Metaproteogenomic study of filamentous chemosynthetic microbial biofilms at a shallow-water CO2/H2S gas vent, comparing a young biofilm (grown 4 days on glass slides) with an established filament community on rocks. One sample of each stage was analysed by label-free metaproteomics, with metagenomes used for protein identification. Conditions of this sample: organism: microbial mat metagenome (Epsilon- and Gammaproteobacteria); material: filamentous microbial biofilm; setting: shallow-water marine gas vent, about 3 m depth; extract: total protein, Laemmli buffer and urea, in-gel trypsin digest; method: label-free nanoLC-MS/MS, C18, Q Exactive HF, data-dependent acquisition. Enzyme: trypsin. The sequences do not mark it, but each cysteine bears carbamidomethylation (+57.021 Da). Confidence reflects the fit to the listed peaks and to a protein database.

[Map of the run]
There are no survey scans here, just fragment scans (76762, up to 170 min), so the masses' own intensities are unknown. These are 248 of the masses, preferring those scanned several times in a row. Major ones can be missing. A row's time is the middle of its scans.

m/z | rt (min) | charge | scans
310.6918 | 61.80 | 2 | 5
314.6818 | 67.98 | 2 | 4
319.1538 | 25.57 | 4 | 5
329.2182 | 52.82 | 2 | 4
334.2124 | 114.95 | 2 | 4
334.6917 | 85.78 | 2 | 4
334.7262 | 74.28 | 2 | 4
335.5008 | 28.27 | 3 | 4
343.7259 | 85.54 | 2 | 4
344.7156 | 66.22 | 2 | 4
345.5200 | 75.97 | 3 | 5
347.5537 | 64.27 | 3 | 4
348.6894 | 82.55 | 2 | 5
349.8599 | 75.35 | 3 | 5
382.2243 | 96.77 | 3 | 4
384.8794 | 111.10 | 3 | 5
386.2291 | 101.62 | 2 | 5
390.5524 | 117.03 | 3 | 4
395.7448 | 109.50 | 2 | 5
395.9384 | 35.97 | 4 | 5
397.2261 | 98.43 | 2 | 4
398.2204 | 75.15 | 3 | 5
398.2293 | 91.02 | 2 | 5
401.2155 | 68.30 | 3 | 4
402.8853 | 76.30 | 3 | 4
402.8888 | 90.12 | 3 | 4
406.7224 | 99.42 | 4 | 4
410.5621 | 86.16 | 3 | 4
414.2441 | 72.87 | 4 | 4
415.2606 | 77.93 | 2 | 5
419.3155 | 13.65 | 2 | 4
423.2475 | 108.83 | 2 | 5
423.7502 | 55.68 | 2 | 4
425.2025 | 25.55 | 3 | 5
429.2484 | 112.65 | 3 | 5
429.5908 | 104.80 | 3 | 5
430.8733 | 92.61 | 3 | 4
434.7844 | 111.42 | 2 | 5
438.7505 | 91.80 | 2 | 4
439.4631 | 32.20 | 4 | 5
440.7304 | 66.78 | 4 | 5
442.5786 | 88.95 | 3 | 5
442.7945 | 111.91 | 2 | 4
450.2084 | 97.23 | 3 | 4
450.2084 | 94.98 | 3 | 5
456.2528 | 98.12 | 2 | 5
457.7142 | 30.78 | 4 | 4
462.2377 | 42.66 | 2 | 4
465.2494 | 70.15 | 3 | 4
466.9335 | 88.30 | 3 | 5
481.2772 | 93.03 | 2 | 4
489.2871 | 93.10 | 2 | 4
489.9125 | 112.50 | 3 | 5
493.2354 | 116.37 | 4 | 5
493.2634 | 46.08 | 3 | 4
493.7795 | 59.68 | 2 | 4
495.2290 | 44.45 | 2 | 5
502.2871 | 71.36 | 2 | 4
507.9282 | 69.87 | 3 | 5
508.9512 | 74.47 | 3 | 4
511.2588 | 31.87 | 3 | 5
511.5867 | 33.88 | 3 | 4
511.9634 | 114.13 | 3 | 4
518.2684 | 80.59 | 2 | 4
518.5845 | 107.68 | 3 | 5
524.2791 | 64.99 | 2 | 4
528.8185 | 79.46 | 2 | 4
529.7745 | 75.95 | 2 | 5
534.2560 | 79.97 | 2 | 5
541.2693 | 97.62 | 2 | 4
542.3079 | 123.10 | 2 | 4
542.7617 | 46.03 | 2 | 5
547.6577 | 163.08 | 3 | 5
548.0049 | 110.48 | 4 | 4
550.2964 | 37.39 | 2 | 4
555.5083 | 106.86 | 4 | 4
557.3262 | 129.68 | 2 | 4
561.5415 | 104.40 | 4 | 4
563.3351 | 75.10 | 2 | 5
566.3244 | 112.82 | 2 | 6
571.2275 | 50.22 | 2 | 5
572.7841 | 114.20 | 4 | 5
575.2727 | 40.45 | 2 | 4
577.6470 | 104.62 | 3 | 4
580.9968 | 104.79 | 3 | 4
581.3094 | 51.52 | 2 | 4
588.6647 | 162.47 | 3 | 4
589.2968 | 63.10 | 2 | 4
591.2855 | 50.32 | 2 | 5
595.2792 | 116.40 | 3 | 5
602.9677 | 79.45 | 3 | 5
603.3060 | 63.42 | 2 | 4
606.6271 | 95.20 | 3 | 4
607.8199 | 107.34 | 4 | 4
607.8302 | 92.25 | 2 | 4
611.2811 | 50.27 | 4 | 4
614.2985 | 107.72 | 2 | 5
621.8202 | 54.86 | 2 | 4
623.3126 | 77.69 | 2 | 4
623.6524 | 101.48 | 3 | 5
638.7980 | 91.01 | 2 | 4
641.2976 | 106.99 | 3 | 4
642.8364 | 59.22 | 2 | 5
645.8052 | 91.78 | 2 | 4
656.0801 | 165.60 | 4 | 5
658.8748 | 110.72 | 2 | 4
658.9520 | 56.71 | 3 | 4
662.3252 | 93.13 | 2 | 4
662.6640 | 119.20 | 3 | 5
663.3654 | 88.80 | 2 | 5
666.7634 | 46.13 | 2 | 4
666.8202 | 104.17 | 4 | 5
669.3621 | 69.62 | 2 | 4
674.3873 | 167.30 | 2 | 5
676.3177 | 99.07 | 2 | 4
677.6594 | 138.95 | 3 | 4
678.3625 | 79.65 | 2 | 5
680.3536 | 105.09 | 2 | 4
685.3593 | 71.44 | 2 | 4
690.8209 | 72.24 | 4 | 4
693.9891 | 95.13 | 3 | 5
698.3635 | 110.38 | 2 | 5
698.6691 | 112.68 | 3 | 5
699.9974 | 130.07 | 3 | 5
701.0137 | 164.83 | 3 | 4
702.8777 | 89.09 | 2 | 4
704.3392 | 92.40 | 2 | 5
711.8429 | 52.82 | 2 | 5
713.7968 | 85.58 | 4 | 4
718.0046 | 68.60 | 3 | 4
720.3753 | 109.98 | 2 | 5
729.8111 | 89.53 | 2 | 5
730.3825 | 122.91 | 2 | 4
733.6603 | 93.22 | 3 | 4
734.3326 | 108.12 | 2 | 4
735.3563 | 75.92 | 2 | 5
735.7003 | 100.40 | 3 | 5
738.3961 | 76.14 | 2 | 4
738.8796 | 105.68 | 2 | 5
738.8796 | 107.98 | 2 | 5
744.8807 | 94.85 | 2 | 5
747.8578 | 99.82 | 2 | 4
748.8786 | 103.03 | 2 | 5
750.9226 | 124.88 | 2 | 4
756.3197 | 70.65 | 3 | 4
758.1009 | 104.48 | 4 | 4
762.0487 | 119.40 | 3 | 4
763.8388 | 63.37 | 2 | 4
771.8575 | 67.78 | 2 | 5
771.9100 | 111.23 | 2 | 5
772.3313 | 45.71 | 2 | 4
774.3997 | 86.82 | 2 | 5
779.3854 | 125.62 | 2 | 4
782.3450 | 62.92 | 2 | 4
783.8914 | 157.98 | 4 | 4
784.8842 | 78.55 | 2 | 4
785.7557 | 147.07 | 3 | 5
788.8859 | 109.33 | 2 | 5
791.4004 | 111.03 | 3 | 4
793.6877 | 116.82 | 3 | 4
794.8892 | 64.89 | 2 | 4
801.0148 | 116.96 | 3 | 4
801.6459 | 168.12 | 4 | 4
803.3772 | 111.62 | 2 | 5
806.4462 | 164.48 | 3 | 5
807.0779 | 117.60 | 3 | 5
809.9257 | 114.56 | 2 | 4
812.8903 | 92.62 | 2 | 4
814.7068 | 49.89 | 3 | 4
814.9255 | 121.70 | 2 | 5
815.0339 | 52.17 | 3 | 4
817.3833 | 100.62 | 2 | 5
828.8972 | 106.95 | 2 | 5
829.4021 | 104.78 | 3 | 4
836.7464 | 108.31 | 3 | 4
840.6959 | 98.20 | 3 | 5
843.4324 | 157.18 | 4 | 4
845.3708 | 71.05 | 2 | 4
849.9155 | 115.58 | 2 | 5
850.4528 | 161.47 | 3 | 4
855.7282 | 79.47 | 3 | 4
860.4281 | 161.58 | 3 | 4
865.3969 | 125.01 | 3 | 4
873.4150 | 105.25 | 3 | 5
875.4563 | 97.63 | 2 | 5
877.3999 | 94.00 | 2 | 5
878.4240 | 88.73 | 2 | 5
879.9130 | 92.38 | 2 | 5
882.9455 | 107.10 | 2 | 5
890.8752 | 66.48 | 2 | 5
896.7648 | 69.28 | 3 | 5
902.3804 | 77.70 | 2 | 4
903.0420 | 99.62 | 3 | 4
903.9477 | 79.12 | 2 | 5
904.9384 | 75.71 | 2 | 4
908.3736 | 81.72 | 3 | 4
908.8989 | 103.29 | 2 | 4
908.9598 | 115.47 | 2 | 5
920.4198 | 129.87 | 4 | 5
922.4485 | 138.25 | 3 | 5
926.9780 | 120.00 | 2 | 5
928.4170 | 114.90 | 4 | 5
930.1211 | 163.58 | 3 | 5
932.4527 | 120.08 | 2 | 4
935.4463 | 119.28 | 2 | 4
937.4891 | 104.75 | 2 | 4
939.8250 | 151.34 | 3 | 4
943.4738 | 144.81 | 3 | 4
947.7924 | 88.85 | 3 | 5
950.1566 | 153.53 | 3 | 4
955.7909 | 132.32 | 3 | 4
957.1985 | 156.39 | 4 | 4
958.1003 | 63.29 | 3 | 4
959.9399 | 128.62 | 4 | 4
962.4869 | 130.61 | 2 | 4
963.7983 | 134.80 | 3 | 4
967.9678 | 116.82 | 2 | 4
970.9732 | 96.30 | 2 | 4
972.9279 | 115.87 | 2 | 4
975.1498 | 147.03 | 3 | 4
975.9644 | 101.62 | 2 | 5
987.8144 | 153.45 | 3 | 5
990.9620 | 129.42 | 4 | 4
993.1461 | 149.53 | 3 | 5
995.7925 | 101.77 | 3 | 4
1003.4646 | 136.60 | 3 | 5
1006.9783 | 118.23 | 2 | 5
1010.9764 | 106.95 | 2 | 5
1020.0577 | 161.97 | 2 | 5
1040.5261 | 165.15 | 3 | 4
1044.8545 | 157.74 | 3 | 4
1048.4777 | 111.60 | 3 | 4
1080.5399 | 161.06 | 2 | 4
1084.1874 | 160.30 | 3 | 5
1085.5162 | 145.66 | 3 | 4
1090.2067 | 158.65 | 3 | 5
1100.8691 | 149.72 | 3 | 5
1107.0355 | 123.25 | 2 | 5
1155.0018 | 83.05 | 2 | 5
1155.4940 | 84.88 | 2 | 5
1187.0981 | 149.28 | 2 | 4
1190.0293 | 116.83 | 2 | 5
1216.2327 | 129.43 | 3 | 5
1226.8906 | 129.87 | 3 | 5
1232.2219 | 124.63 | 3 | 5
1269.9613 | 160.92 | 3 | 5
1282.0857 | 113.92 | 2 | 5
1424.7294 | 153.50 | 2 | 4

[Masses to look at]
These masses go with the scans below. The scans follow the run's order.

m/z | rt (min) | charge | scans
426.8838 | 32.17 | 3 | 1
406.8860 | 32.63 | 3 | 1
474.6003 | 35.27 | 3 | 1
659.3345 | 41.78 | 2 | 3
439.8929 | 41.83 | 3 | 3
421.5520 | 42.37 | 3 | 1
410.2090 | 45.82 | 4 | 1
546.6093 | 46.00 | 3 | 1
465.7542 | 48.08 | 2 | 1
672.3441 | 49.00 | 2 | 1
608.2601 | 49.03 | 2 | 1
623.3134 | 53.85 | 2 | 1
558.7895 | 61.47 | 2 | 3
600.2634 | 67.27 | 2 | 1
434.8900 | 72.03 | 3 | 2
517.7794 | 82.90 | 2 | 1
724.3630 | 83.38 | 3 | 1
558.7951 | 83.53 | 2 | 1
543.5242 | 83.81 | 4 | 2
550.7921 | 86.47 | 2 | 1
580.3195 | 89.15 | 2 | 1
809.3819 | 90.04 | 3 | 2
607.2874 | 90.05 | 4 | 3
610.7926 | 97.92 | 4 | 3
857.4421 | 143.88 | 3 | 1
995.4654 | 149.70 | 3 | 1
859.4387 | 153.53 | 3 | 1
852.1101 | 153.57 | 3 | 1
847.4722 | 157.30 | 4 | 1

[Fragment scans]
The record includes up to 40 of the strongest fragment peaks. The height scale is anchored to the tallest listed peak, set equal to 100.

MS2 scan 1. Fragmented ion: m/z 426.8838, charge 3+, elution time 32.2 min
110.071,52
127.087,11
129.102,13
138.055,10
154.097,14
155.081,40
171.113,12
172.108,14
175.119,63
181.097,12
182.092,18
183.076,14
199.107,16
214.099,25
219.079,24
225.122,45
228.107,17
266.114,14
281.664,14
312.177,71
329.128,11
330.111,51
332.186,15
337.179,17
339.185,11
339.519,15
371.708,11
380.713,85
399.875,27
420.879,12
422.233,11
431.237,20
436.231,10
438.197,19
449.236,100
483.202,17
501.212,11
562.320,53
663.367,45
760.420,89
Plausible peptides: {"QAM[+15.9949]ATPTLHHR": "99%"}
Fragment annotation: {"y1 +R": 175.119, "y2 +H": 312.177, "y3 +H": 449.236, "y3++": 225.122, "y4 +L": 562.320, "y4++": 281.664, "y5 +T": 663.367, "y5++": 332.186, "y6 +P": 760.420, "y6++": 380.713, "y7++ +T": 431.237, "y6-H2O++": 371.708, "y7-H2O++": 422.233, "b2-H2O": 182.092, "b2-NH3": 183.076, "b3-H2O": 329.128, "b3-NH3": 330.111, "b5-H2O": 501.212, "a2": 172.108, "parent-H2O+++": 420.879, "internal TP-CO": 171.113, "internal TP-H2O": 181.097, "internal TP": 199.107, "internal AM[+15.9949]": 219.079, "imm H": 110.071}

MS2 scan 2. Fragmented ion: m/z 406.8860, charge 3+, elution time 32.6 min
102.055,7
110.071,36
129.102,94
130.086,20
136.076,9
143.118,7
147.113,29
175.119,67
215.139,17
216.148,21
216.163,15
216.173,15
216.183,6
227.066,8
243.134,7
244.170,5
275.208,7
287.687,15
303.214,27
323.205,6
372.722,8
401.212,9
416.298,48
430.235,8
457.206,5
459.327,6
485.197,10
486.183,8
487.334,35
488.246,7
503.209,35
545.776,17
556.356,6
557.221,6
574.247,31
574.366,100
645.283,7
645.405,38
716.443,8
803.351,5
Plausible peptides: {"KGDSDAASALKR": "99%"}
Fragment annotation: {"y1 +R": 175.119, "y2 +K": 303.214, "y3 +L": 416.298, "y4 +A": 487.334, "y4++": 244.170, "y5 +S": 574.366, "y5++": 287.687, "y6 +A": 645.405, "y6++": 323.205, "y7 +A": 716.443, "y11++": 545.776, "b5": 503.209, "b6 +A": 574.247, "b7 +A": 645.283, "b9 +SA": 803.351, "y5-H2O": 556.356, "b5-H2O": 485.197, "b5-NH3": 486.183, "b6-NH3": 557.221, "parent-NH3+++": 401.212}

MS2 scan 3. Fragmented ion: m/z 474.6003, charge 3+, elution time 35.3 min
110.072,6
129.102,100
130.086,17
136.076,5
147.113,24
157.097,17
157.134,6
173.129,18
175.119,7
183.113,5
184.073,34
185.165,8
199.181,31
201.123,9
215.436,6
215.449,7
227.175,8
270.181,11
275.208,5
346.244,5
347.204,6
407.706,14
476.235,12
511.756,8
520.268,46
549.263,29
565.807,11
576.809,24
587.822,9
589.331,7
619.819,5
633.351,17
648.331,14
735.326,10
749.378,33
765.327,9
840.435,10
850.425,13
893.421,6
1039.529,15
Plausible peptides: {"GVIIAQNHNEAKK": "99%"}
Fragment annotation: {"y1 +K": 147.113, "y2 +K": 275.208, "y3 +A": 346.244, "y5 +NE": 589.331, "y7 +NH": 840.435, "y9 +AQ": 1039.529, "y9++": 520.268, "y10++ +I": 576.809, "y11++ +I": 633.351, "b2 +GV": 157.097, "b3 +I": 270.181, "y1-NH3": 130.086, "y8-NH3++": 476.235, "y9-NH3++": 511.756, "a2": 129.102, "internal II-CO": 199.181, "internal II": 227.175, "imm H": 110.072}

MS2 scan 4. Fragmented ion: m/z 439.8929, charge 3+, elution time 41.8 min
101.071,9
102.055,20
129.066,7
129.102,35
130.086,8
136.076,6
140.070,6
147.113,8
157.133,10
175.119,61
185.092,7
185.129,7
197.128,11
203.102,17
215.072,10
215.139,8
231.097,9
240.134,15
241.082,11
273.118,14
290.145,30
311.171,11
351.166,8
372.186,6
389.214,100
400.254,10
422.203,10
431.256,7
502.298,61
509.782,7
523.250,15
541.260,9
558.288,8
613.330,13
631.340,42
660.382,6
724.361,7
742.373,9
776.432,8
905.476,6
Plausible peptides: {"EKAETQEIVDR": "99%"}
Fragment annotation: {"y1 +R": 175.119, "y2 +D": 290.145, "y3 +V": 389.214, "y4 +I": 502.298, "y5 +E": 631.340, "y2-NH3": 273.118, "y3-NH3": 372.186, "y5-H2O": 613.330, "y6-NH3": 742.373, "b2-H2O": 240.134, "b3-H2O": 311.171, "b5-H2O": 541.260, "a1": 102.055, "internal ET-CO": 203.102, "internal ET": 231.097, "imm Q": 101.071}

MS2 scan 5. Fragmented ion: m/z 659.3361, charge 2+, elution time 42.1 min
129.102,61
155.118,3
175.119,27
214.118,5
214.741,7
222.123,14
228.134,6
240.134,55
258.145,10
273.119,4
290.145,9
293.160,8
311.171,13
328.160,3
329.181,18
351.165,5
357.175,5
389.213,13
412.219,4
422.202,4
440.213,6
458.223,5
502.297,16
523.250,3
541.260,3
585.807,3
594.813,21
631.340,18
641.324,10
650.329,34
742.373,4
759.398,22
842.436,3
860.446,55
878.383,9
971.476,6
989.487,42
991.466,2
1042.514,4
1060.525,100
Same neutral mass as scan 4, in a different charge state and at about the same time. Recurring here: that scan's y1, y2, y3, y4 and y5.
Plausible peptides: {"EKAETQEIVDR": "99%"}
Fragment annotation: {"y1 +R": 175.119, "y2 +D": 290.145, "y3 +V": 389.213, "y4 +I": 502.297, "y5 +E": 631.340, "y6 +Q": 759.398, "y7 +T": 860.446, "y8 +E": 989.487, "y9 +A": 1060.525, "y10++ +K": 594.813, "b2 +EK": 258.145, "b3 +A": 329.181, "b4 +E": 458.223, "y2-NH3": 273.119, "y6-NH3": 742.373, "y7-H2O": 842.436, "y8-H2O": 971.476, "y9-H2O": 1042.514, "y10-H2O++": 585.807, "b2-H2O": 240.134, "b3-H2O": 311.171, "b4-H2O": 440.213, "b5-H2O": 541.260, "parent-H2O++": 650.329}

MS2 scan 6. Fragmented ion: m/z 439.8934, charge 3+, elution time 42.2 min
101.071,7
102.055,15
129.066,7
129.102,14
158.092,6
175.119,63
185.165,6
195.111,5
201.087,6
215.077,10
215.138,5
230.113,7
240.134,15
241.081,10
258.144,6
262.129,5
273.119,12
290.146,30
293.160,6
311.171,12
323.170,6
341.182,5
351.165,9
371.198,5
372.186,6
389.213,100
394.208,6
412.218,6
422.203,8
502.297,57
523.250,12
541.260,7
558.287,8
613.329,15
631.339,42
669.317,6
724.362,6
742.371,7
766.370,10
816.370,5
The same neutral mass as scan 5, at another charge and at about the same time. Recurring here: that scan's b2, y1, y2, y3, y4 and y5.
Plausible peptides: {"EKAETQEIVDR": "99%"}
Fragment annotation: {"y1 +R": 175.119, "y2 +D": 290.146, "y3 +V": 389.213, "y3++": 195.111, "y4 +I": 502.297, "y5 +E": 631.339, "b2 +EK": 258.144, "b7": 816.370, "y1-NH3": 158.092, "y2-NH3": 273.119, "y3-NH3": 372.186, "y5-H2O": 613.329, "y6-NH3": 742.371, "b2-H2O": 240.134, "b3-H2O": 311.171, "b5-H2O": 541.260, "b6-H2O": 669.317, "a1": 102.055, "internal AE": 201.087, "internal TQ": 230.113, "imm Q": 101.071}

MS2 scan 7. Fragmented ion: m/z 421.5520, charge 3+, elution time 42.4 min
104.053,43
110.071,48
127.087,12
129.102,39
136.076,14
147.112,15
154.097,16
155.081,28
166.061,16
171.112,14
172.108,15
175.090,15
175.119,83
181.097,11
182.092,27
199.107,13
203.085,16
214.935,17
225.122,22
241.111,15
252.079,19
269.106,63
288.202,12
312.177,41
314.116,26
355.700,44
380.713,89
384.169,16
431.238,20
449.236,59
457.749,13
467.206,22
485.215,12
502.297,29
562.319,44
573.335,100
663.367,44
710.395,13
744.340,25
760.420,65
Compared with scan 1, this peptide measures about 16.00 Da lighter. Shared peaks include scan 1's y2, y3, y3++, y4, y5, y6, y6++ and y7++.
Plausible peptides: {"QAMATPTLHHR": "99%"}
Fragment annotation: {"y1 +R": 175.119, "y2 +H": 312.177, "y3 +H": 449.236, "y3++": 225.122, "y4 +L": 562.319, "y5 +T": 663.367, "y6 +P": 760.420, "y6++": 380.713, "y7++ +T": 431.238, "y8-H2O++": 457.749, "b2-H2O": 182.092, "b3-NH3": 314.116, "b4-H2O": 384.169, "b5-H2O": 485.215, "a2": 172.108, "internal TP-CO": 171.112, "internal AM-CO": 175.090, "internal TP-H2O": 181.097, "internal TP": 199.107, "internal AM": 203.085, "imm M": 104.053, "imm H": 110.071}

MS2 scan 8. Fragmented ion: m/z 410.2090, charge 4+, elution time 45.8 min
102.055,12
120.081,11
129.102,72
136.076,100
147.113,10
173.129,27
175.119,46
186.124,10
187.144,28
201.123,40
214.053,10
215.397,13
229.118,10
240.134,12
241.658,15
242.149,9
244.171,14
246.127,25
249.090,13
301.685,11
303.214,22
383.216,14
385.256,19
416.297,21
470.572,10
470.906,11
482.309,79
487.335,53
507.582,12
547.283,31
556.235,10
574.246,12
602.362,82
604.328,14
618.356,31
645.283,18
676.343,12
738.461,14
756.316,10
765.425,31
Plausible peptides: {"VESGKGDEAYDAIKR": "99%"}
Fragment annotation: {"y1 +R": 175.119, "y2 +K": 303.214, "y3 +I": 416.297, "y4 +A": 487.335, "y4++": 244.171, "y5 +D": 602.362, "y5++": 301.685, "y6 +Y": 765.425, "y6++": 383.216, "y13+++": 470.572, "b2 +VE": 229.118, "a2": 201.123, "internal GK": 186.124, "imm E": 102.055, "imm Y": 136.076, "y13+++ isotope": 470.906}

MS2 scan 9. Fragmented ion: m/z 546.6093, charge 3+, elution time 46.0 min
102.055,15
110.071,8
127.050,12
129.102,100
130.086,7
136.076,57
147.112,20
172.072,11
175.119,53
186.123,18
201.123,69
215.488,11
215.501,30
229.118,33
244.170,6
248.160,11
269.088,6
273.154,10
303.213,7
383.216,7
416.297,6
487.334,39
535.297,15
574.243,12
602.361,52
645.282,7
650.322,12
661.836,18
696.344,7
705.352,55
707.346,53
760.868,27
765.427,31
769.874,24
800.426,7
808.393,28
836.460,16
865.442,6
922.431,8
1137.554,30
The same neutral mass as scan 8, at another charge and at about the same time. Recurring here: that scan's y1, y2, y3, y4, y4++, y5, y6 and y6++.
Plausible peptides: {"VESGKGDEAYDAIKR": "99%"}
Fragment annotation: {"y1 +R": 175.119, "y2 +K": 303.213, "y3 +I": 416.297, "y4 +A": 487.334, "y4++": 244.170, "y5 +D": 602.361, "y6 +Y": 765.427, "y6++": 383.216, "y7 +A": 836.460, "y10 +GDE": 1137.554, "y12++ +GK": 661.836, "y13++ +S": 705.352, "y14++ +E": 769.874, "b2 +VE": 229.118, "y13-H2O++": 696.344, "y14-H2O++": 760.868, "a2": 201.123, "internal GK": 186.123, "internal SGK": 273.154, "imm E": 102.055, "imm Y": 136.076}
Looks chimeric with: GNNTGDNFVR/2 at m/z 547.25, with b2 172.072, y4 535.297, y5 650.322, y6 707.346, y7 808.393, y8 922.431

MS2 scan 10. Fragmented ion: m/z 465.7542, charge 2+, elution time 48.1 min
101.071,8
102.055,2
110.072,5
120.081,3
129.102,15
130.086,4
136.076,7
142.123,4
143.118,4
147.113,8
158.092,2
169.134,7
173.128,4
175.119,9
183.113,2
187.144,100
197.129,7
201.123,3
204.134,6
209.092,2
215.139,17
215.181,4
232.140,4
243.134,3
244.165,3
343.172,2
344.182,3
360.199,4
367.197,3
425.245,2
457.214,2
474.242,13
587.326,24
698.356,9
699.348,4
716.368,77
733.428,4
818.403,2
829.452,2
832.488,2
Plausible peptides: {"TIELNQGR": "99%"}
Fragment annotation: {"y1 +R": 175.119, "y2 +G": 232.140, "y3 +Q": 360.199, "y4 +N": 474.242, "y5 +L": 587.326, "y6 +E": 716.368, "y7 +I": 829.452, "b2 +TI": 215.139, "b3 +E": 344.182, "y1-NH3": 158.092, "y3-NH3": 343.172, "y4-NH3": 457.214, "y6-H2O": 698.356, "y6-NH3": 699.348, "b2-H2O": 197.129, "a2": 187.144, "internal IE": 243.134, "imm Q": 101.071, "imm E": 102.055}

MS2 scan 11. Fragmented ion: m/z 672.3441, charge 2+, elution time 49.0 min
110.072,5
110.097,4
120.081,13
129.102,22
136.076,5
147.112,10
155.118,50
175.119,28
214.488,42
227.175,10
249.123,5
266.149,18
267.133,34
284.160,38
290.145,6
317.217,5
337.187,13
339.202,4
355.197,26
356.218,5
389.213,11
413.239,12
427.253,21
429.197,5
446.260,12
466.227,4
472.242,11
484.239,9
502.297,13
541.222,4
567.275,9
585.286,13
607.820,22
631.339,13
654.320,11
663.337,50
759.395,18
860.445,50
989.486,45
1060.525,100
Relative to scan 6, this peptide measures about 26.02 Da heavier. The peaks in common include scan 6's y1, y2, y3, y4 and y5. Moved by the same mass: scan 6's b2 to 284.160.
Plausible peptides: {"[+26.0157]-EKAETQEIVDR": "85%"}
Fragment annotation: {"y1 +R": 175.119, "y2 +D": 290.145, "y3 +V": 389.213, "y4 +I": 502.297, "y5 +E": 631.339, "y6 +Q": 759.395, "y7 +T": 860.445, "y8 +E": 989.486, "y9 +A": 1060.525, "b2 +[+26.0157]-EK": 284.160, "b3 +A": 355.197, "b4 +E": 484.239, "b5 +T": 585.286, "b2-H2O": 266.149, "b2-NH3": 267.133, "b3-H2O": 337.187, "b4-H2O": 466.227, "b5-H2O": 567.275, "parent-H2O++": 663.337, "internal TQEI": 472.242}

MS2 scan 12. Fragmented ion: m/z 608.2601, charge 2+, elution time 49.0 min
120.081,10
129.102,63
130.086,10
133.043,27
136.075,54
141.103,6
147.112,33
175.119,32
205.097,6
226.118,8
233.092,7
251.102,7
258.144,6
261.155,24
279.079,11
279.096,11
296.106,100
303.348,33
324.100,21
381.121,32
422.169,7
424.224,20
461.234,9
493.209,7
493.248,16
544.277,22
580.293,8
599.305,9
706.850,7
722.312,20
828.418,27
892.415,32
Plausible peptides: {"CYGLNM[+15.9949]AENK": "99%"}
Fragment annotation: {"y1 +K": 147.112, "y2 +N": 261.155, "y4 +AE": 461.234, "y6 +NM[+15.9949]": 722.312, "y8 +GL": 892.415, "b2 +CY": 324.100, "b3 +G": 381.121, "y1-H2O": 129.102, "y1-NH3": 130.086, "y8-CH4SO": 828.418, "a1": 133.043, "a2": 296.106, "imm Y": 136.075}

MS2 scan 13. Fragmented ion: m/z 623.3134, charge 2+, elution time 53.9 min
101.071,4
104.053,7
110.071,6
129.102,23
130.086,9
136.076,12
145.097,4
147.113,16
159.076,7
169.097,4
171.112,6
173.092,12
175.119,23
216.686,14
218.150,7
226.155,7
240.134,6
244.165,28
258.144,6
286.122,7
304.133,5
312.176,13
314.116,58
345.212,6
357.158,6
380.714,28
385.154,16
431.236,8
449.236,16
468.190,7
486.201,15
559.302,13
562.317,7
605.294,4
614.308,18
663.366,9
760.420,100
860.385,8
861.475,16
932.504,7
Against scan 7, this peptide measures about 17.02 Da lighter. The peaks in common include scan 7's y1, y2, y3, y4, y5, y6, y6++ and y7++.
Plausible peptides: {"[-17.0265]-QAMATPTLHHR": "99%"}
Fragment annotation: {"y1 +R": 175.119, "y2 +H": 312.176, "y3 +H": 449.236, "y4 +L": 562.317, "y5 +T": 663.366, "y6 +P": 760.420, "y6++": 380.714, "y7 +T": 861.475, "y7++": 431.236, "y8 +A": 932.504, "b3 +[-17.0265]-QAM": 314.116, "b4 +A": 385.154, "b5 +T": 486.201, "b5-H2O": 468.190, "a3": 286.122, "a4": 357.158, "parent-H2O++": 614.308, "internal AT-CO": 145.097, "internal AT": 173.092, "internal MAT": 304.133, "imm Q": 101.071, "imm M": 104.053, "imm H": 110.071}

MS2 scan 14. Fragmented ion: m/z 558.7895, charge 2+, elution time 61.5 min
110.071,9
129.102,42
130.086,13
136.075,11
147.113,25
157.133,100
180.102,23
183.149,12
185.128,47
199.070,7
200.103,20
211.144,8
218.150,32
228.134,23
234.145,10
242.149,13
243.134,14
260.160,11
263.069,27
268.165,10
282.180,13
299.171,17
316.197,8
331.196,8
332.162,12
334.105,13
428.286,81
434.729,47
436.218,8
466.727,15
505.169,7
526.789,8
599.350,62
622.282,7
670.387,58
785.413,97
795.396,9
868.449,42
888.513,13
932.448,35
Plausible peptides: {"ALM[+15.9949]DAGNPLAK": "99%"}
Fragment annotation: {"y1 +K": 147.113, "y2 +A": 218.150, "y4 +PL": 428.286, "y6 +GN": 599.350, "y7 +A": 670.387, "y8 +D": 785.413, "y9 +M[+15.9949]": 932.448, "y9++": 466.727, "b2 +AL": 185.128, "b3 +M[+15.9949]": 332.162, "y1-H2O": 129.102, "y1-NH3": 130.086, "y9-CH4SO": 868.449, "y9-CH4SO++": 434.729, "b3-CH4SO": 268.165, "a2": 157.133, "parent-CH4SO++": 526.789, "internal PL-CO": 183.149, "internal PL": 211.144, "internal M[+15.9949]D": 263.069, "internal PLA": 282.180, "internal M[+15.9949]DA": 334.105}

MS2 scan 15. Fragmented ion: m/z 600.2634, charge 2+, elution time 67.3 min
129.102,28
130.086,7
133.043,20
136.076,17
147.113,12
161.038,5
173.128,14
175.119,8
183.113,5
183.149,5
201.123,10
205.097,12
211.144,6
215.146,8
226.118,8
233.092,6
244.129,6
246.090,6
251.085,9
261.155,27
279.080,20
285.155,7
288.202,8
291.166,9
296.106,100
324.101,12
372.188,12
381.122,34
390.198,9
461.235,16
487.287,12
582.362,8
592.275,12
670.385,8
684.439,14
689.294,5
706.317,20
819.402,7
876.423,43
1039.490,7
Against scan 12, the neutral mass is about 15.99 Da lighter. Recurring here: that scan's b2, b3, y1, y2 and y4. Moved by the same mass: that scan's y6 to 706.317, y8 to 876.423.
Plausible peptides: {"CYGLNMAENK": "99%"}
Fragment annotation: {"y1 +K": 147.113, "y2 +N": 261.155, "y3 +E": 390.198, "y4 +A": 461.235, "y5 +M": 592.275, "y6 +N": 706.317, "y7 +L": 819.402, "y8 +G": 876.423, "y9 +Y": 1039.490, "b2 +CY": 324.101, "b3 +G": 381.122, "y1-H2O": 129.102, "y1-NH3": 130.086, "y2-NH3": 244.129, "y3-H2O": 372.188, "y6-NH3": 689.294, "a1": 133.043, "a2": 296.106, "internal NM": 246.090, "internal GLN": 285.155, "imm Y": 136.076}

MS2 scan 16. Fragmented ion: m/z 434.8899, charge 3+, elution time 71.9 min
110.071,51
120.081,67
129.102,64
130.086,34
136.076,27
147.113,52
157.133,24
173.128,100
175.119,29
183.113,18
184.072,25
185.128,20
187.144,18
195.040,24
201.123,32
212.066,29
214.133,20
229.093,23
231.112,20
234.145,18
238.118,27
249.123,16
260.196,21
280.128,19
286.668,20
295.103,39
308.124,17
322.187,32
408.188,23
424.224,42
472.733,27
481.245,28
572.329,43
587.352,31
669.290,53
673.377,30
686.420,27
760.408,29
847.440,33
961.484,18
Plausible peptides: {"NNLNSSTHIRF": "99%"}
Fragment annotation: {"y2 +RF": 322.187, "y4 +HI": 572.329, "y4++": 286.668, "y5 +T": 673.377, "y6 +S": 760.408, "y7 +S": 847.440, "y7++": 424.224, "y8 +N": 961.484, "y8++": 481.245, "b2 +NN": 229.093, "y8-NH3++": 472.733, "b2-NH3": 212.066, "imm H": 110.071, "imm F": 120.081}

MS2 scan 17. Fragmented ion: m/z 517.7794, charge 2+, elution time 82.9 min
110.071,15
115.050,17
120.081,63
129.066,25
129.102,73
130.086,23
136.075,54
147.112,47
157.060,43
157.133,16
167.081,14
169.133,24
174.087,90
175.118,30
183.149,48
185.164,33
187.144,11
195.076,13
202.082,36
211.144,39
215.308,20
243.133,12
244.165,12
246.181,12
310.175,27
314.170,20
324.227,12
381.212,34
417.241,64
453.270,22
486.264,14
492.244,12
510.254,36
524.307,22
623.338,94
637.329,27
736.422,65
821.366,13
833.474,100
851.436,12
Plausible peptides: {"NSPLLEAYK": "99%"}
Fragment annotation: {"y1 +K": 147.112, "y2 +Y": 310.175, "y3 +A": 381.212, "y4 +E": 510.254, "y5 +L": 623.338, "y6 +L": 736.422, "y7 +P": 833.474, "y7++": 417.241, "b2 +NS": 202.082, "y1-H2O": 129.102, "y1-NH3": 130.086, "y4-H2O": 492.244, "a2": 174.087, "internal PL-CO": 183.149, "internal PL": 211.144, "internal LE": 243.133, "internal LEA": 314.170, "internal PLL": 324.227, "internal PLLE": 453.270, "internal PLLEA": 524.307, "imm Y": 136.075}

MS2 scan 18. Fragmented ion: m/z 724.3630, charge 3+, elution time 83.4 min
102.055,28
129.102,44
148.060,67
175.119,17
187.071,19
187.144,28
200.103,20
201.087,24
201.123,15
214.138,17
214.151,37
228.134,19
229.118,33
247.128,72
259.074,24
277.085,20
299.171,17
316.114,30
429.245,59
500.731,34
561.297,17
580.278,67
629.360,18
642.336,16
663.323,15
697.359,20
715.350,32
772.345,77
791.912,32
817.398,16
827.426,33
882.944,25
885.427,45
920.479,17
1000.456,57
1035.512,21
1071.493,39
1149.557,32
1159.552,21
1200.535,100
Plausible peptides: {"EM[+15.9949]LQAAIDKTQEHVEGTVR": "90%"}
Fragment annotation: {"y1 +R": 175.119, "y5": 561.297, "y11++": 642.336, "y14++ +AID": 791.912, "y15++ +A": 827.426, "b2 +EM[+15.9949]": 277.085, "y16-NH3++": 882.944, "b2-H2O": 259.074, "a1": 102.055}

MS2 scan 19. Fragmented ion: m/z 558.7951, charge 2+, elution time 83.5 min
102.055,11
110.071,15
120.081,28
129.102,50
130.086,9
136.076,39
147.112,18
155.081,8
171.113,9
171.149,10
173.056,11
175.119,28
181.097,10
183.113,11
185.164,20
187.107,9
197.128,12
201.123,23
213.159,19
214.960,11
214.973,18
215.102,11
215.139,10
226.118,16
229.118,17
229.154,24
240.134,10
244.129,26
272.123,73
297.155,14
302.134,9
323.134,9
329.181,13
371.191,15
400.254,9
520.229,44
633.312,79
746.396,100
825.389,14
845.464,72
Plausible peptides: {"DGVVLINCAR": "99%"}
Fragment annotation: {"y1 +R": 175.119, "y4 +NCA": 520.229, "y5 +I": 633.312, "y6 +L": 746.396, "y7 +V": 845.464, "b2 +DG": 173.056, "b3 +V": 272.123, "b4 +V": 371.191, "a3": 244.129, "internal VL-CO": 185.164, "internal VL": 213.159}

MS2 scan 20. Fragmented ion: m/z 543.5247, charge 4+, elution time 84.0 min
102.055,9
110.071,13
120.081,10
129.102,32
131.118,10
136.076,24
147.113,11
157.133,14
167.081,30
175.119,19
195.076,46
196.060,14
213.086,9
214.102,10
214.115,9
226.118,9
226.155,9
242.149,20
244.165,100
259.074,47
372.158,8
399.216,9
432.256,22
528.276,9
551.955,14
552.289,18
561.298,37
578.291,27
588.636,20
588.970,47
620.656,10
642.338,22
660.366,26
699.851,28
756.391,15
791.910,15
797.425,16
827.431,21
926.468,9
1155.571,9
Same neutral mass as scan 18, in a different charge state. Recurring here: scan 18's y1, y5, y11++, y14++ and y15++.
Plausible peptides: {"EM[+15.9949]LQAAIDKTQEHVEGTVR": "99%"}
Fragment annotation: {"y1 +R": 175.119, "y4 +GTV": 432.256, "y5 +E": 561.298, "y6 +V": 660.366, "y7 +H": 797.425, "y7++": 399.216, "y8 +E": 926.468, "y10 +TQ": 1155.571, "y10++": 578.291, "y11++ +K": 642.338, "y12++ +D": 699.851, "y13++ +I": 756.391, "y14++ +A": 791.910, "y14+++": 528.276, "y15++ +A": 827.431, "y15+++": 551.955, "b2-CH4SO": 213.086, "b2-H2O": 259.074, "b3-H2O": 372.158, "a1": 102.055, "internal LQ": 242.149, "imm H": 110.071, "y15+++ isotope": 552.289}

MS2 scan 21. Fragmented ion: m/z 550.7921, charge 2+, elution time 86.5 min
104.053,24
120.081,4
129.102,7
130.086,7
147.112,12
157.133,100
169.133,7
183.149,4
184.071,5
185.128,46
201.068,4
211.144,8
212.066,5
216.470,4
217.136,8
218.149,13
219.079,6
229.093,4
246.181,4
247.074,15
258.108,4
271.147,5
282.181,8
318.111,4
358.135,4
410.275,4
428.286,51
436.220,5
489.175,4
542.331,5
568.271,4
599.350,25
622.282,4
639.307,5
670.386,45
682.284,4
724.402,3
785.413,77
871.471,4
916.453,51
Compared with scan 14, the neutral mass is about 15.99 Da lighter. The peaks in common include scan 14's b2, y1, y2, y4, y6, y7 and y8. Shifted by that mass: that scan's y9 to 916.453.
Plausible peptides: {"ALMDAGNPLAK": "99%"}
Fragment annotation: {"y1 +K": 147.112, "y2 +A": 218.149, "y4 +PL": 428.286, "y5 +N": 542.331, "y6 +G": 599.350, "y7 +A": 670.386, "y8 +D": 785.413, "y9 +M": 916.453, "b2 +AL": 185.128, "y1-H2O": 129.102, "y1-NH3": 130.086, "y4-H2O": 410.275, "a2": 157.133, "internal PL-CO": 183.149, "internal PL": 211.144, "internal MD-CO": 219.079, "internal MD": 247.074, "internal PLA": 282.181, "internal MDA": 318.111, "internal DAGN": 358.135, "imm M": 104.053}

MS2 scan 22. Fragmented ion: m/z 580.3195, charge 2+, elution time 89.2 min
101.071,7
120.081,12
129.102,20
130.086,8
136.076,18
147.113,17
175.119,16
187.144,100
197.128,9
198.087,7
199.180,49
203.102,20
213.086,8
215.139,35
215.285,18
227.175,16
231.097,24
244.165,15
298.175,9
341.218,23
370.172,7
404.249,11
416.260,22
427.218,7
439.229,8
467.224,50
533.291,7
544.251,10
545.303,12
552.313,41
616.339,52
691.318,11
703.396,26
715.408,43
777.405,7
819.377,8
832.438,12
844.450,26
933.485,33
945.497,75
Plausible peptides: {"TLTEVAEAGLR": "99%"}
Fragment annotation: {"y1 +R": 175.119, "y4 +AGL": 416.260, "y5 +E": 545.303, "y6 +A": 616.339, "y7 +V": 715.408, "y8 +E": 844.450, "y9 +T": 945.497, "b2 +TL": 215.139, "b2-H2O": 197.128, "b3-H2O": 298.175, "b4-H2O": 427.218, "a2": 187.144, "internal TE-CO": 203.102, "internal TE-H2O": 213.086, "internal TE": 231.097}

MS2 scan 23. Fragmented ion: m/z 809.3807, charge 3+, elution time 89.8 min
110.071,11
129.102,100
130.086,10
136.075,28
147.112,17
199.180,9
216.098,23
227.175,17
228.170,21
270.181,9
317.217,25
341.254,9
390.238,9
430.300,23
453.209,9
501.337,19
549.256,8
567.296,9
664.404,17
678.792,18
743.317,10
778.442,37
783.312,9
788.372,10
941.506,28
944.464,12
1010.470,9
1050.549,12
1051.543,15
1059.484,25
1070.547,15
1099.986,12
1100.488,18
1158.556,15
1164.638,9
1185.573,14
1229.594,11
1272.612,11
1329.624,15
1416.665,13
Plausible peptides: {"VKIEGHCDASGSDEYNYALGLK": "99%"}
Fragment annotation: {"y1 +K": 147.112, "y3 +GL": 317.217, "y4 +L": 430.300, "y5 +A": 501.337, "y6 +Y": 664.404, "y7 +N": 778.442, "y8 +Y": 941.506, "y9 +E": 1070.547, "y10 +D": 1185.573, "y11 +S": 1272.612, "y12 +G": 1329.624, "y13 +S": 1416.665, "y20++": 1099.986, "b2 +VK": 228.170, "b3 +I": 341.254, "b9": 1010.470, "b10++ +S": 549.256, "b13++ +GSD": 678.792, "b14++ +E": 743.317, "y1-H2O": 129.102, "y1-NH3": 130.086, "internal ASG": 216.098, "imm H": 110.071, "imm Y": 136.075, "y20++ isotope": 1100.488}

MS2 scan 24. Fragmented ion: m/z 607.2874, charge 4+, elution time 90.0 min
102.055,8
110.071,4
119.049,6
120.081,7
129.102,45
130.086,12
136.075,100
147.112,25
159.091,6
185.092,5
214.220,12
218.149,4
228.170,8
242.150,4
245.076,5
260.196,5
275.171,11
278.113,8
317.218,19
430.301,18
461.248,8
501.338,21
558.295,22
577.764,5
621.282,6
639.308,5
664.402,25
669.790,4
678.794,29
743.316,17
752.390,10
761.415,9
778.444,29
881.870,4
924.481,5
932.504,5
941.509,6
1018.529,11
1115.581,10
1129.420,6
The same neutral mass as scan 23, in a different charge state and at about the same time. Shared peaks include scan 23's b14++, y1, y3, y4, y5, y6, y7 and y8.
Plausible peptides: {"VKIEGHCDASGSDEYNYALGLK": "99%"}
Fragment annotation: {"y1 +K": 147.112, "y2 +L": 260.196, "y3 +G": 317.218, "y4 +L": 430.301, "y5 +A": 501.338, "y6 +Y": 664.402, "y7 +N": 778.444, "y8 +Y": 941.509, "b2 +VK": 228.170, "b11++": 577.764, "b12++ +S": 621.282, "b13++ +D": 678.794, "b14++ +E": 743.316, "b16++ +YN": 881.870, "y1-H2O": 129.102, "y1-NH3": 130.086, "y7-NH3": 761.415, "y8-NH3": 924.481, "b13-H2O++": 669.790, "internal ALG": 242.150, "internal DE": 245.076, "internal YN": 278.113, "imm E": 102.055, "imm H": 110.071, "imm Y": 136.075}

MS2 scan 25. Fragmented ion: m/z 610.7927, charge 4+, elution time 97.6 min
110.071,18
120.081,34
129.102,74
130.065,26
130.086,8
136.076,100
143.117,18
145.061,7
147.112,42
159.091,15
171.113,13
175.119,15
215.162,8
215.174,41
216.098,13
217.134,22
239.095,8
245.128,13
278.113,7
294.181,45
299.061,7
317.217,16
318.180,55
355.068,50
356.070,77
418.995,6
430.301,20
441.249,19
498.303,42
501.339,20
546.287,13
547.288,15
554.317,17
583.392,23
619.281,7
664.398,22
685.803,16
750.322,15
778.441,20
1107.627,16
Plausible peptides: {"IKIEGHCDASGSDEYNYALGLK": "65%", "VKIEGHCDASGSD[+14.0157]EYNYALGLK": "10%", "VKIEGHCD[+14.0157]ASGSDEYNYALGLK": "10%"}
Fragment annotation for the first candidate: {"y1 +K": 147.112, "y3 +GL": 317.217, "y4 +L": 430.301, "y5 +A": 501.339, "y6 +Y": 664.398, "y7 +N": 778.441, "b13++": 685.803, "b14++ +E": 750.322, "y1-H2O": 129.102, "y1-NH3": 130.086, "b12-H2O++": 619.281, "internal ASG": 216.098, "imm H": 110.071, "imm Y": 136.076}

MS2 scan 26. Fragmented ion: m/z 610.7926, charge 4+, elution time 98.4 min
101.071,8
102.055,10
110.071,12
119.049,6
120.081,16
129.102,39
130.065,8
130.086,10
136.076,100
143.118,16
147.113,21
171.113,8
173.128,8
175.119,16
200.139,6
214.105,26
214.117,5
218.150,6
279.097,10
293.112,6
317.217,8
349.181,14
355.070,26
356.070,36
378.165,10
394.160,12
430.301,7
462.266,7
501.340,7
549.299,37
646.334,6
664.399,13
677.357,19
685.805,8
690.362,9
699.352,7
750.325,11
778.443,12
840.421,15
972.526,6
Plausible peptides: {"IKIEGHCDASGSDEYNYALGLK": "65%", "VKIEGHCDASGSD[+14.0157]EYNYALGLK": "10%", "VKIEGHCD[+14.0157]ASGSDEYNYALGLK": "10%"}
Fragment annotation for the first candidate: {"y1 +K": 147.113, "y3 +GL": 317.217, "y4 +L": 430.301, "y5 +A": 501.340, "y6 +Y": 664.399, "y7 +N": 778.443, "b13++": 685.805, "b14++ +E": 750.325, "y1-H2O": 129.102, "y1-NH3": 130.086, "imm E": 102.055, "imm H": 110.071, "imm Y": 136.076}

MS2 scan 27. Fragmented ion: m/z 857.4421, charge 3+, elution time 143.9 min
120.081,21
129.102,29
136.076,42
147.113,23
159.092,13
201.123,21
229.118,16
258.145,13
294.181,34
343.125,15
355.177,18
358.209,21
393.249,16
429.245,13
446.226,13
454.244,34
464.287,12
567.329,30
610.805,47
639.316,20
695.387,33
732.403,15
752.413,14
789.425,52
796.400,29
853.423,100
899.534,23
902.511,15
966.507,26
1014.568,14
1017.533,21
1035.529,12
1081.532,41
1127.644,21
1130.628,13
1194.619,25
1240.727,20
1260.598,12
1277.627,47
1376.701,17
Plausible peptides: {"APWVIQGPGENAGVIDIGGGM[+15.9949]AAVFK": "98%"}
Fragment annotation: {"y1 +K": 147.113, "y2 +F": 294.181, "y3 +V": 393.249, "y4 +A": 464.287, "y8": 796.400, "y9 +G": 853.423, "y10 +I": 966.507, "y11 +D": 1081.532, "y12 +I": 1194.619, "b3 +APW": 355.177, "b4 +V": 454.244, "b5 +I": 567.329, "b6 +Q": 695.387, "b7 +G": 752.413, "b10 +PGE": 1035.529, "b13 +NAG": 1277.627, "b14 +V": 1376.701, "y1-H2O": 129.102, "y8-CH4SO": 732.403, "y9-CH4SO": 789.425, "y10-CH4SO": 902.511, "y11-CH4SO": 1017.533, "y12-CH4SO": 1130.628, "b13-NH3": 1260.598, "internal ID-CO": 201.123, "internal ID": 229.118, "imm F": 120.081, "imm W": 159.092}
Looks chimeric with: SESGIIIDPIFIAPNK/2 at m/z 857.48, with y3 358.209, y4 429.245, y8 899.534, y9 1014.568, y10 1127.644, y11 1240.727

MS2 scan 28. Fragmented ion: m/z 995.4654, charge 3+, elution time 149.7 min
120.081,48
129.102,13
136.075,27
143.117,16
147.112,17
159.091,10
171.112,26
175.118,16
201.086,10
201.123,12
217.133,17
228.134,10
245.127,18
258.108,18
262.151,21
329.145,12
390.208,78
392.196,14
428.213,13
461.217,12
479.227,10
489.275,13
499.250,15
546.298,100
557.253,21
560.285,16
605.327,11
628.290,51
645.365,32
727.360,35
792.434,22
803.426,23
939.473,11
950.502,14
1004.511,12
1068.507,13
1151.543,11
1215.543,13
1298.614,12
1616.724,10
Plausible peptides: {"AVAGEAEVPFFSVSGSSFM[+15.9949]EM[+15.9949]FVGVGASR": "99%"}
Fragment annotation: {"y1 +R": 175.118, "y2 +S": 262.151, "y4 +GA": 390.208, "y5 +V": 489.275, "y6 +G": 546.298, "y7 +V": 645.365, "y8 +F": 792.434, "y9 +M[+15.9949]": 939.473, "y10 +E": 1068.507, "y11 +M[+15.9949]": 1215.543, "b2 +AV": 171.112, "b5 +AGE": 428.213, "b6 +A": 499.250, "b7 +E": 628.290, "b8 +V": 727.360, "y10-CH4SO": 1004.511, "y11-CH4SO": 1151.543, "y12-CH4SO": 1298.614, "y16-CH4SO": 1616.724, "a2": 143.117, "internal EA": 201.086, "internal PF-CO": 217.133, "internal VAG": 228.134, "internal PF": 245.127, "internal AGE": 258.108, "internal AGEA": 329.145, "internal PFF": 392.196, "internal PFFS": 479.227, "imm F": 120.081}

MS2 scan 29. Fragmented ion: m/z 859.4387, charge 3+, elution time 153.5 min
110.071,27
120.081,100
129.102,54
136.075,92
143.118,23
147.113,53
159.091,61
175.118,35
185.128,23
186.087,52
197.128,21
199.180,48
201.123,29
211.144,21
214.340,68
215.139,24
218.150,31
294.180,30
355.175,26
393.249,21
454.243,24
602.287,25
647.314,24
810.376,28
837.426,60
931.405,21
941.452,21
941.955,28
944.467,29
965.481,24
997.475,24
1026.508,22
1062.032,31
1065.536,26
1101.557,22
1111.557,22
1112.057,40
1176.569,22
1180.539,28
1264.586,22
Plausible peptides: {"APWVIQGPGENAGVIDIGGGMAAVFK and a sodium ion in place of a proton (+21.982 Da), position not fixed by the fragments": "40%"}
Fragment annotation: {"y1 +K": 147.113, "y2 +F": 294.180, "y3 +V": 393.249, "y3++": 197.128, "y9": 837.426, "y11 +DI": 1065.536, "y20++": 941.452, "y22++ +IQ": 1062.032, "y23++ +V": 1111.557, "b3 +APW": 355.175, "b4 +V": 454.243, "y1-H2O": 129.102, "imm F": 120.081, "imm W": 159.091, "y20++ isotope": 941.955, "y23++ isotope": 1112.057}

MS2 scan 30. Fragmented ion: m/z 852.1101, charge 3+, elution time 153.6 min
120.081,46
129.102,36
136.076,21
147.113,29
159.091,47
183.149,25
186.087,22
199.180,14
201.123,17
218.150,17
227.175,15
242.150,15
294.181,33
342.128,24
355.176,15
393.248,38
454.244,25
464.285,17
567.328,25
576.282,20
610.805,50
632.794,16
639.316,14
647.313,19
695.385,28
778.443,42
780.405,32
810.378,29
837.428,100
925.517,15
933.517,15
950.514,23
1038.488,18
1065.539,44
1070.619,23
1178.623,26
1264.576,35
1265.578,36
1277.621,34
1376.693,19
Relative to scan 27, the neutral mass is about 16.00 Da lighter. Recurring here: that scan's b5, b6, b13, b14, y1, y2, y3 and y4. Shifted by that mass: that scan's y8 to 780.405, y9 to 837.428, y10 to 950.514, y11 to 1065.539, y12 to 1178.623.
Plausible peptides: {"APWVIQGPGENAGVIDIGGGMAAVFK": "99%"}
Fragment annotation: {"y1 +K": 147.113, "y2 +F": 294.181, "y3 +V": 393.248, "y4 +A": 464.285, "y8": 780.405, "y9 +G": 837.428, "y10 +I": 950.514, "y11 +D": 1065.539, "y12 +I": 1178.623, "b3 +APW": 355.176, "b4 +V": 454.244, "b5 +I": 567.328, "b6 +Q": 695.385, "b13": 1277.621, "b14 +V": 1376.693, "y1-H2O": 129.102, "internal QG": 186.087, "internal IQ": 242.150, "imm F": 120.081, "imm W": 159.091}

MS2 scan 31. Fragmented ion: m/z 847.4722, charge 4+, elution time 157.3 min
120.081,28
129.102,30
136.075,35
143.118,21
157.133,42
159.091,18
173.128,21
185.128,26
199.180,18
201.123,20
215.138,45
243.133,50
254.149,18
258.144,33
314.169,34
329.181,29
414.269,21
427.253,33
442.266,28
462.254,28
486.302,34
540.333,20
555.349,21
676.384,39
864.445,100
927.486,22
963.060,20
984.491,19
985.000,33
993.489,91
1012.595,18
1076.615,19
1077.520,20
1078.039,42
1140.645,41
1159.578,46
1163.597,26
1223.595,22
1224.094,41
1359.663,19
Plausible peptides: {"IEAIIKPFKLEDVKDALVEAGIEGMTISEVK picked at isotope +1": "90%"}
Fragment annotation: {"y4": 462.254, "y6 +TI": 676.384, "y8 +GM": 864.445, "y9 +E": 993.489, "y11 +GI": 1163.597, "b2 +IE": 243.133, "b3 +A": 314.169, "b4 +I": 427.253, "b5 +I": 540.333, "b19++": 1076.615, "b21++ +AG": 1140.645, "y1-H2O": 129.102, "a2": 215.138, "internal AI-CO": 157.133, "internal IS-CO": 173.128, "internal AI": 185.128, "internal IS": 201.123, "internal IKPF": 486.302, "imm F": 120.081}

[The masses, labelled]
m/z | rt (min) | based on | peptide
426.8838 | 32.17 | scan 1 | QAM[+15.9949]ATPTLHHR
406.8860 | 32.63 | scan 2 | KGDSDAASALKR
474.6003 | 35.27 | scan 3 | GVIIAQNHNEAKK
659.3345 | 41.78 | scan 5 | EKAETQEIVDR
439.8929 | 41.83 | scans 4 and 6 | EKAETQEIVDR
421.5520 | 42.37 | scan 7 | QAMATPTLHHR
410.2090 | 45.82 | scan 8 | VESGKGDEAYDAIKR
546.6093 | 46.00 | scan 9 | VESGKGDEAYDAIKR
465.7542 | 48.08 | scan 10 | TIELNQGR
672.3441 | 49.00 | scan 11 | [+26.0157]-EKAETQEIVDR
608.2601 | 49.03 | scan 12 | CYGLNM[+15.9949]AENK
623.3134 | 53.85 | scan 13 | [-17.0265]-QAMATPTLHHR
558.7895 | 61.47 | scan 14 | ALM[+15.9949]DAGNPLAK
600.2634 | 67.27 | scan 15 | CYGLNMAENK
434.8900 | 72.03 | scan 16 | NNLNSSTHIRF
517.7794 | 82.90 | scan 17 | NSPLLEAYK
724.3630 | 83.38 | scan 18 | EM[+15.9949]LQAAIDKTQEHVEGTVR
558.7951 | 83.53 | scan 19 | DGVVLINCAR
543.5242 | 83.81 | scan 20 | EM[+15.9949]LQAAIDKTQEHVEGTVR
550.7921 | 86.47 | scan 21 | ALMDAGNPLAK
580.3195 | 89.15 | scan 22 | TLTEVAEAGLR
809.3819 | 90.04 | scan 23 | VKIEGHCDASGSDEYNYALGLK
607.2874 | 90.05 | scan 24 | VKIEGHCDASGSDEYNYALGLK
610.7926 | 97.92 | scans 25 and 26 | IKIEGHCDASGSDEYNYALGLK (uncertain)
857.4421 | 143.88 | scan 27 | APWVIQGPGENAGVIDIGGGM[+15.9949]AAVFK
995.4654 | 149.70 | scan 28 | AVAGEAEVPFFSVSGSSFM[+15.9949]EM[+15.9949]FVGVGASR
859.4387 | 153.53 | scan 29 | APWVIQGPGENAGVIDIGGGMAAVFK + a sodium ion in place of a proton (+21.982 Da) (site open) (only a guess)
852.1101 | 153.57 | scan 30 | APWVIQGPGENAGVIDIGGGMAAVFK
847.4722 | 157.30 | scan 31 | IEAIIKPFKLEDVKDALVEAGIEGMTISEVK picked at isotope +1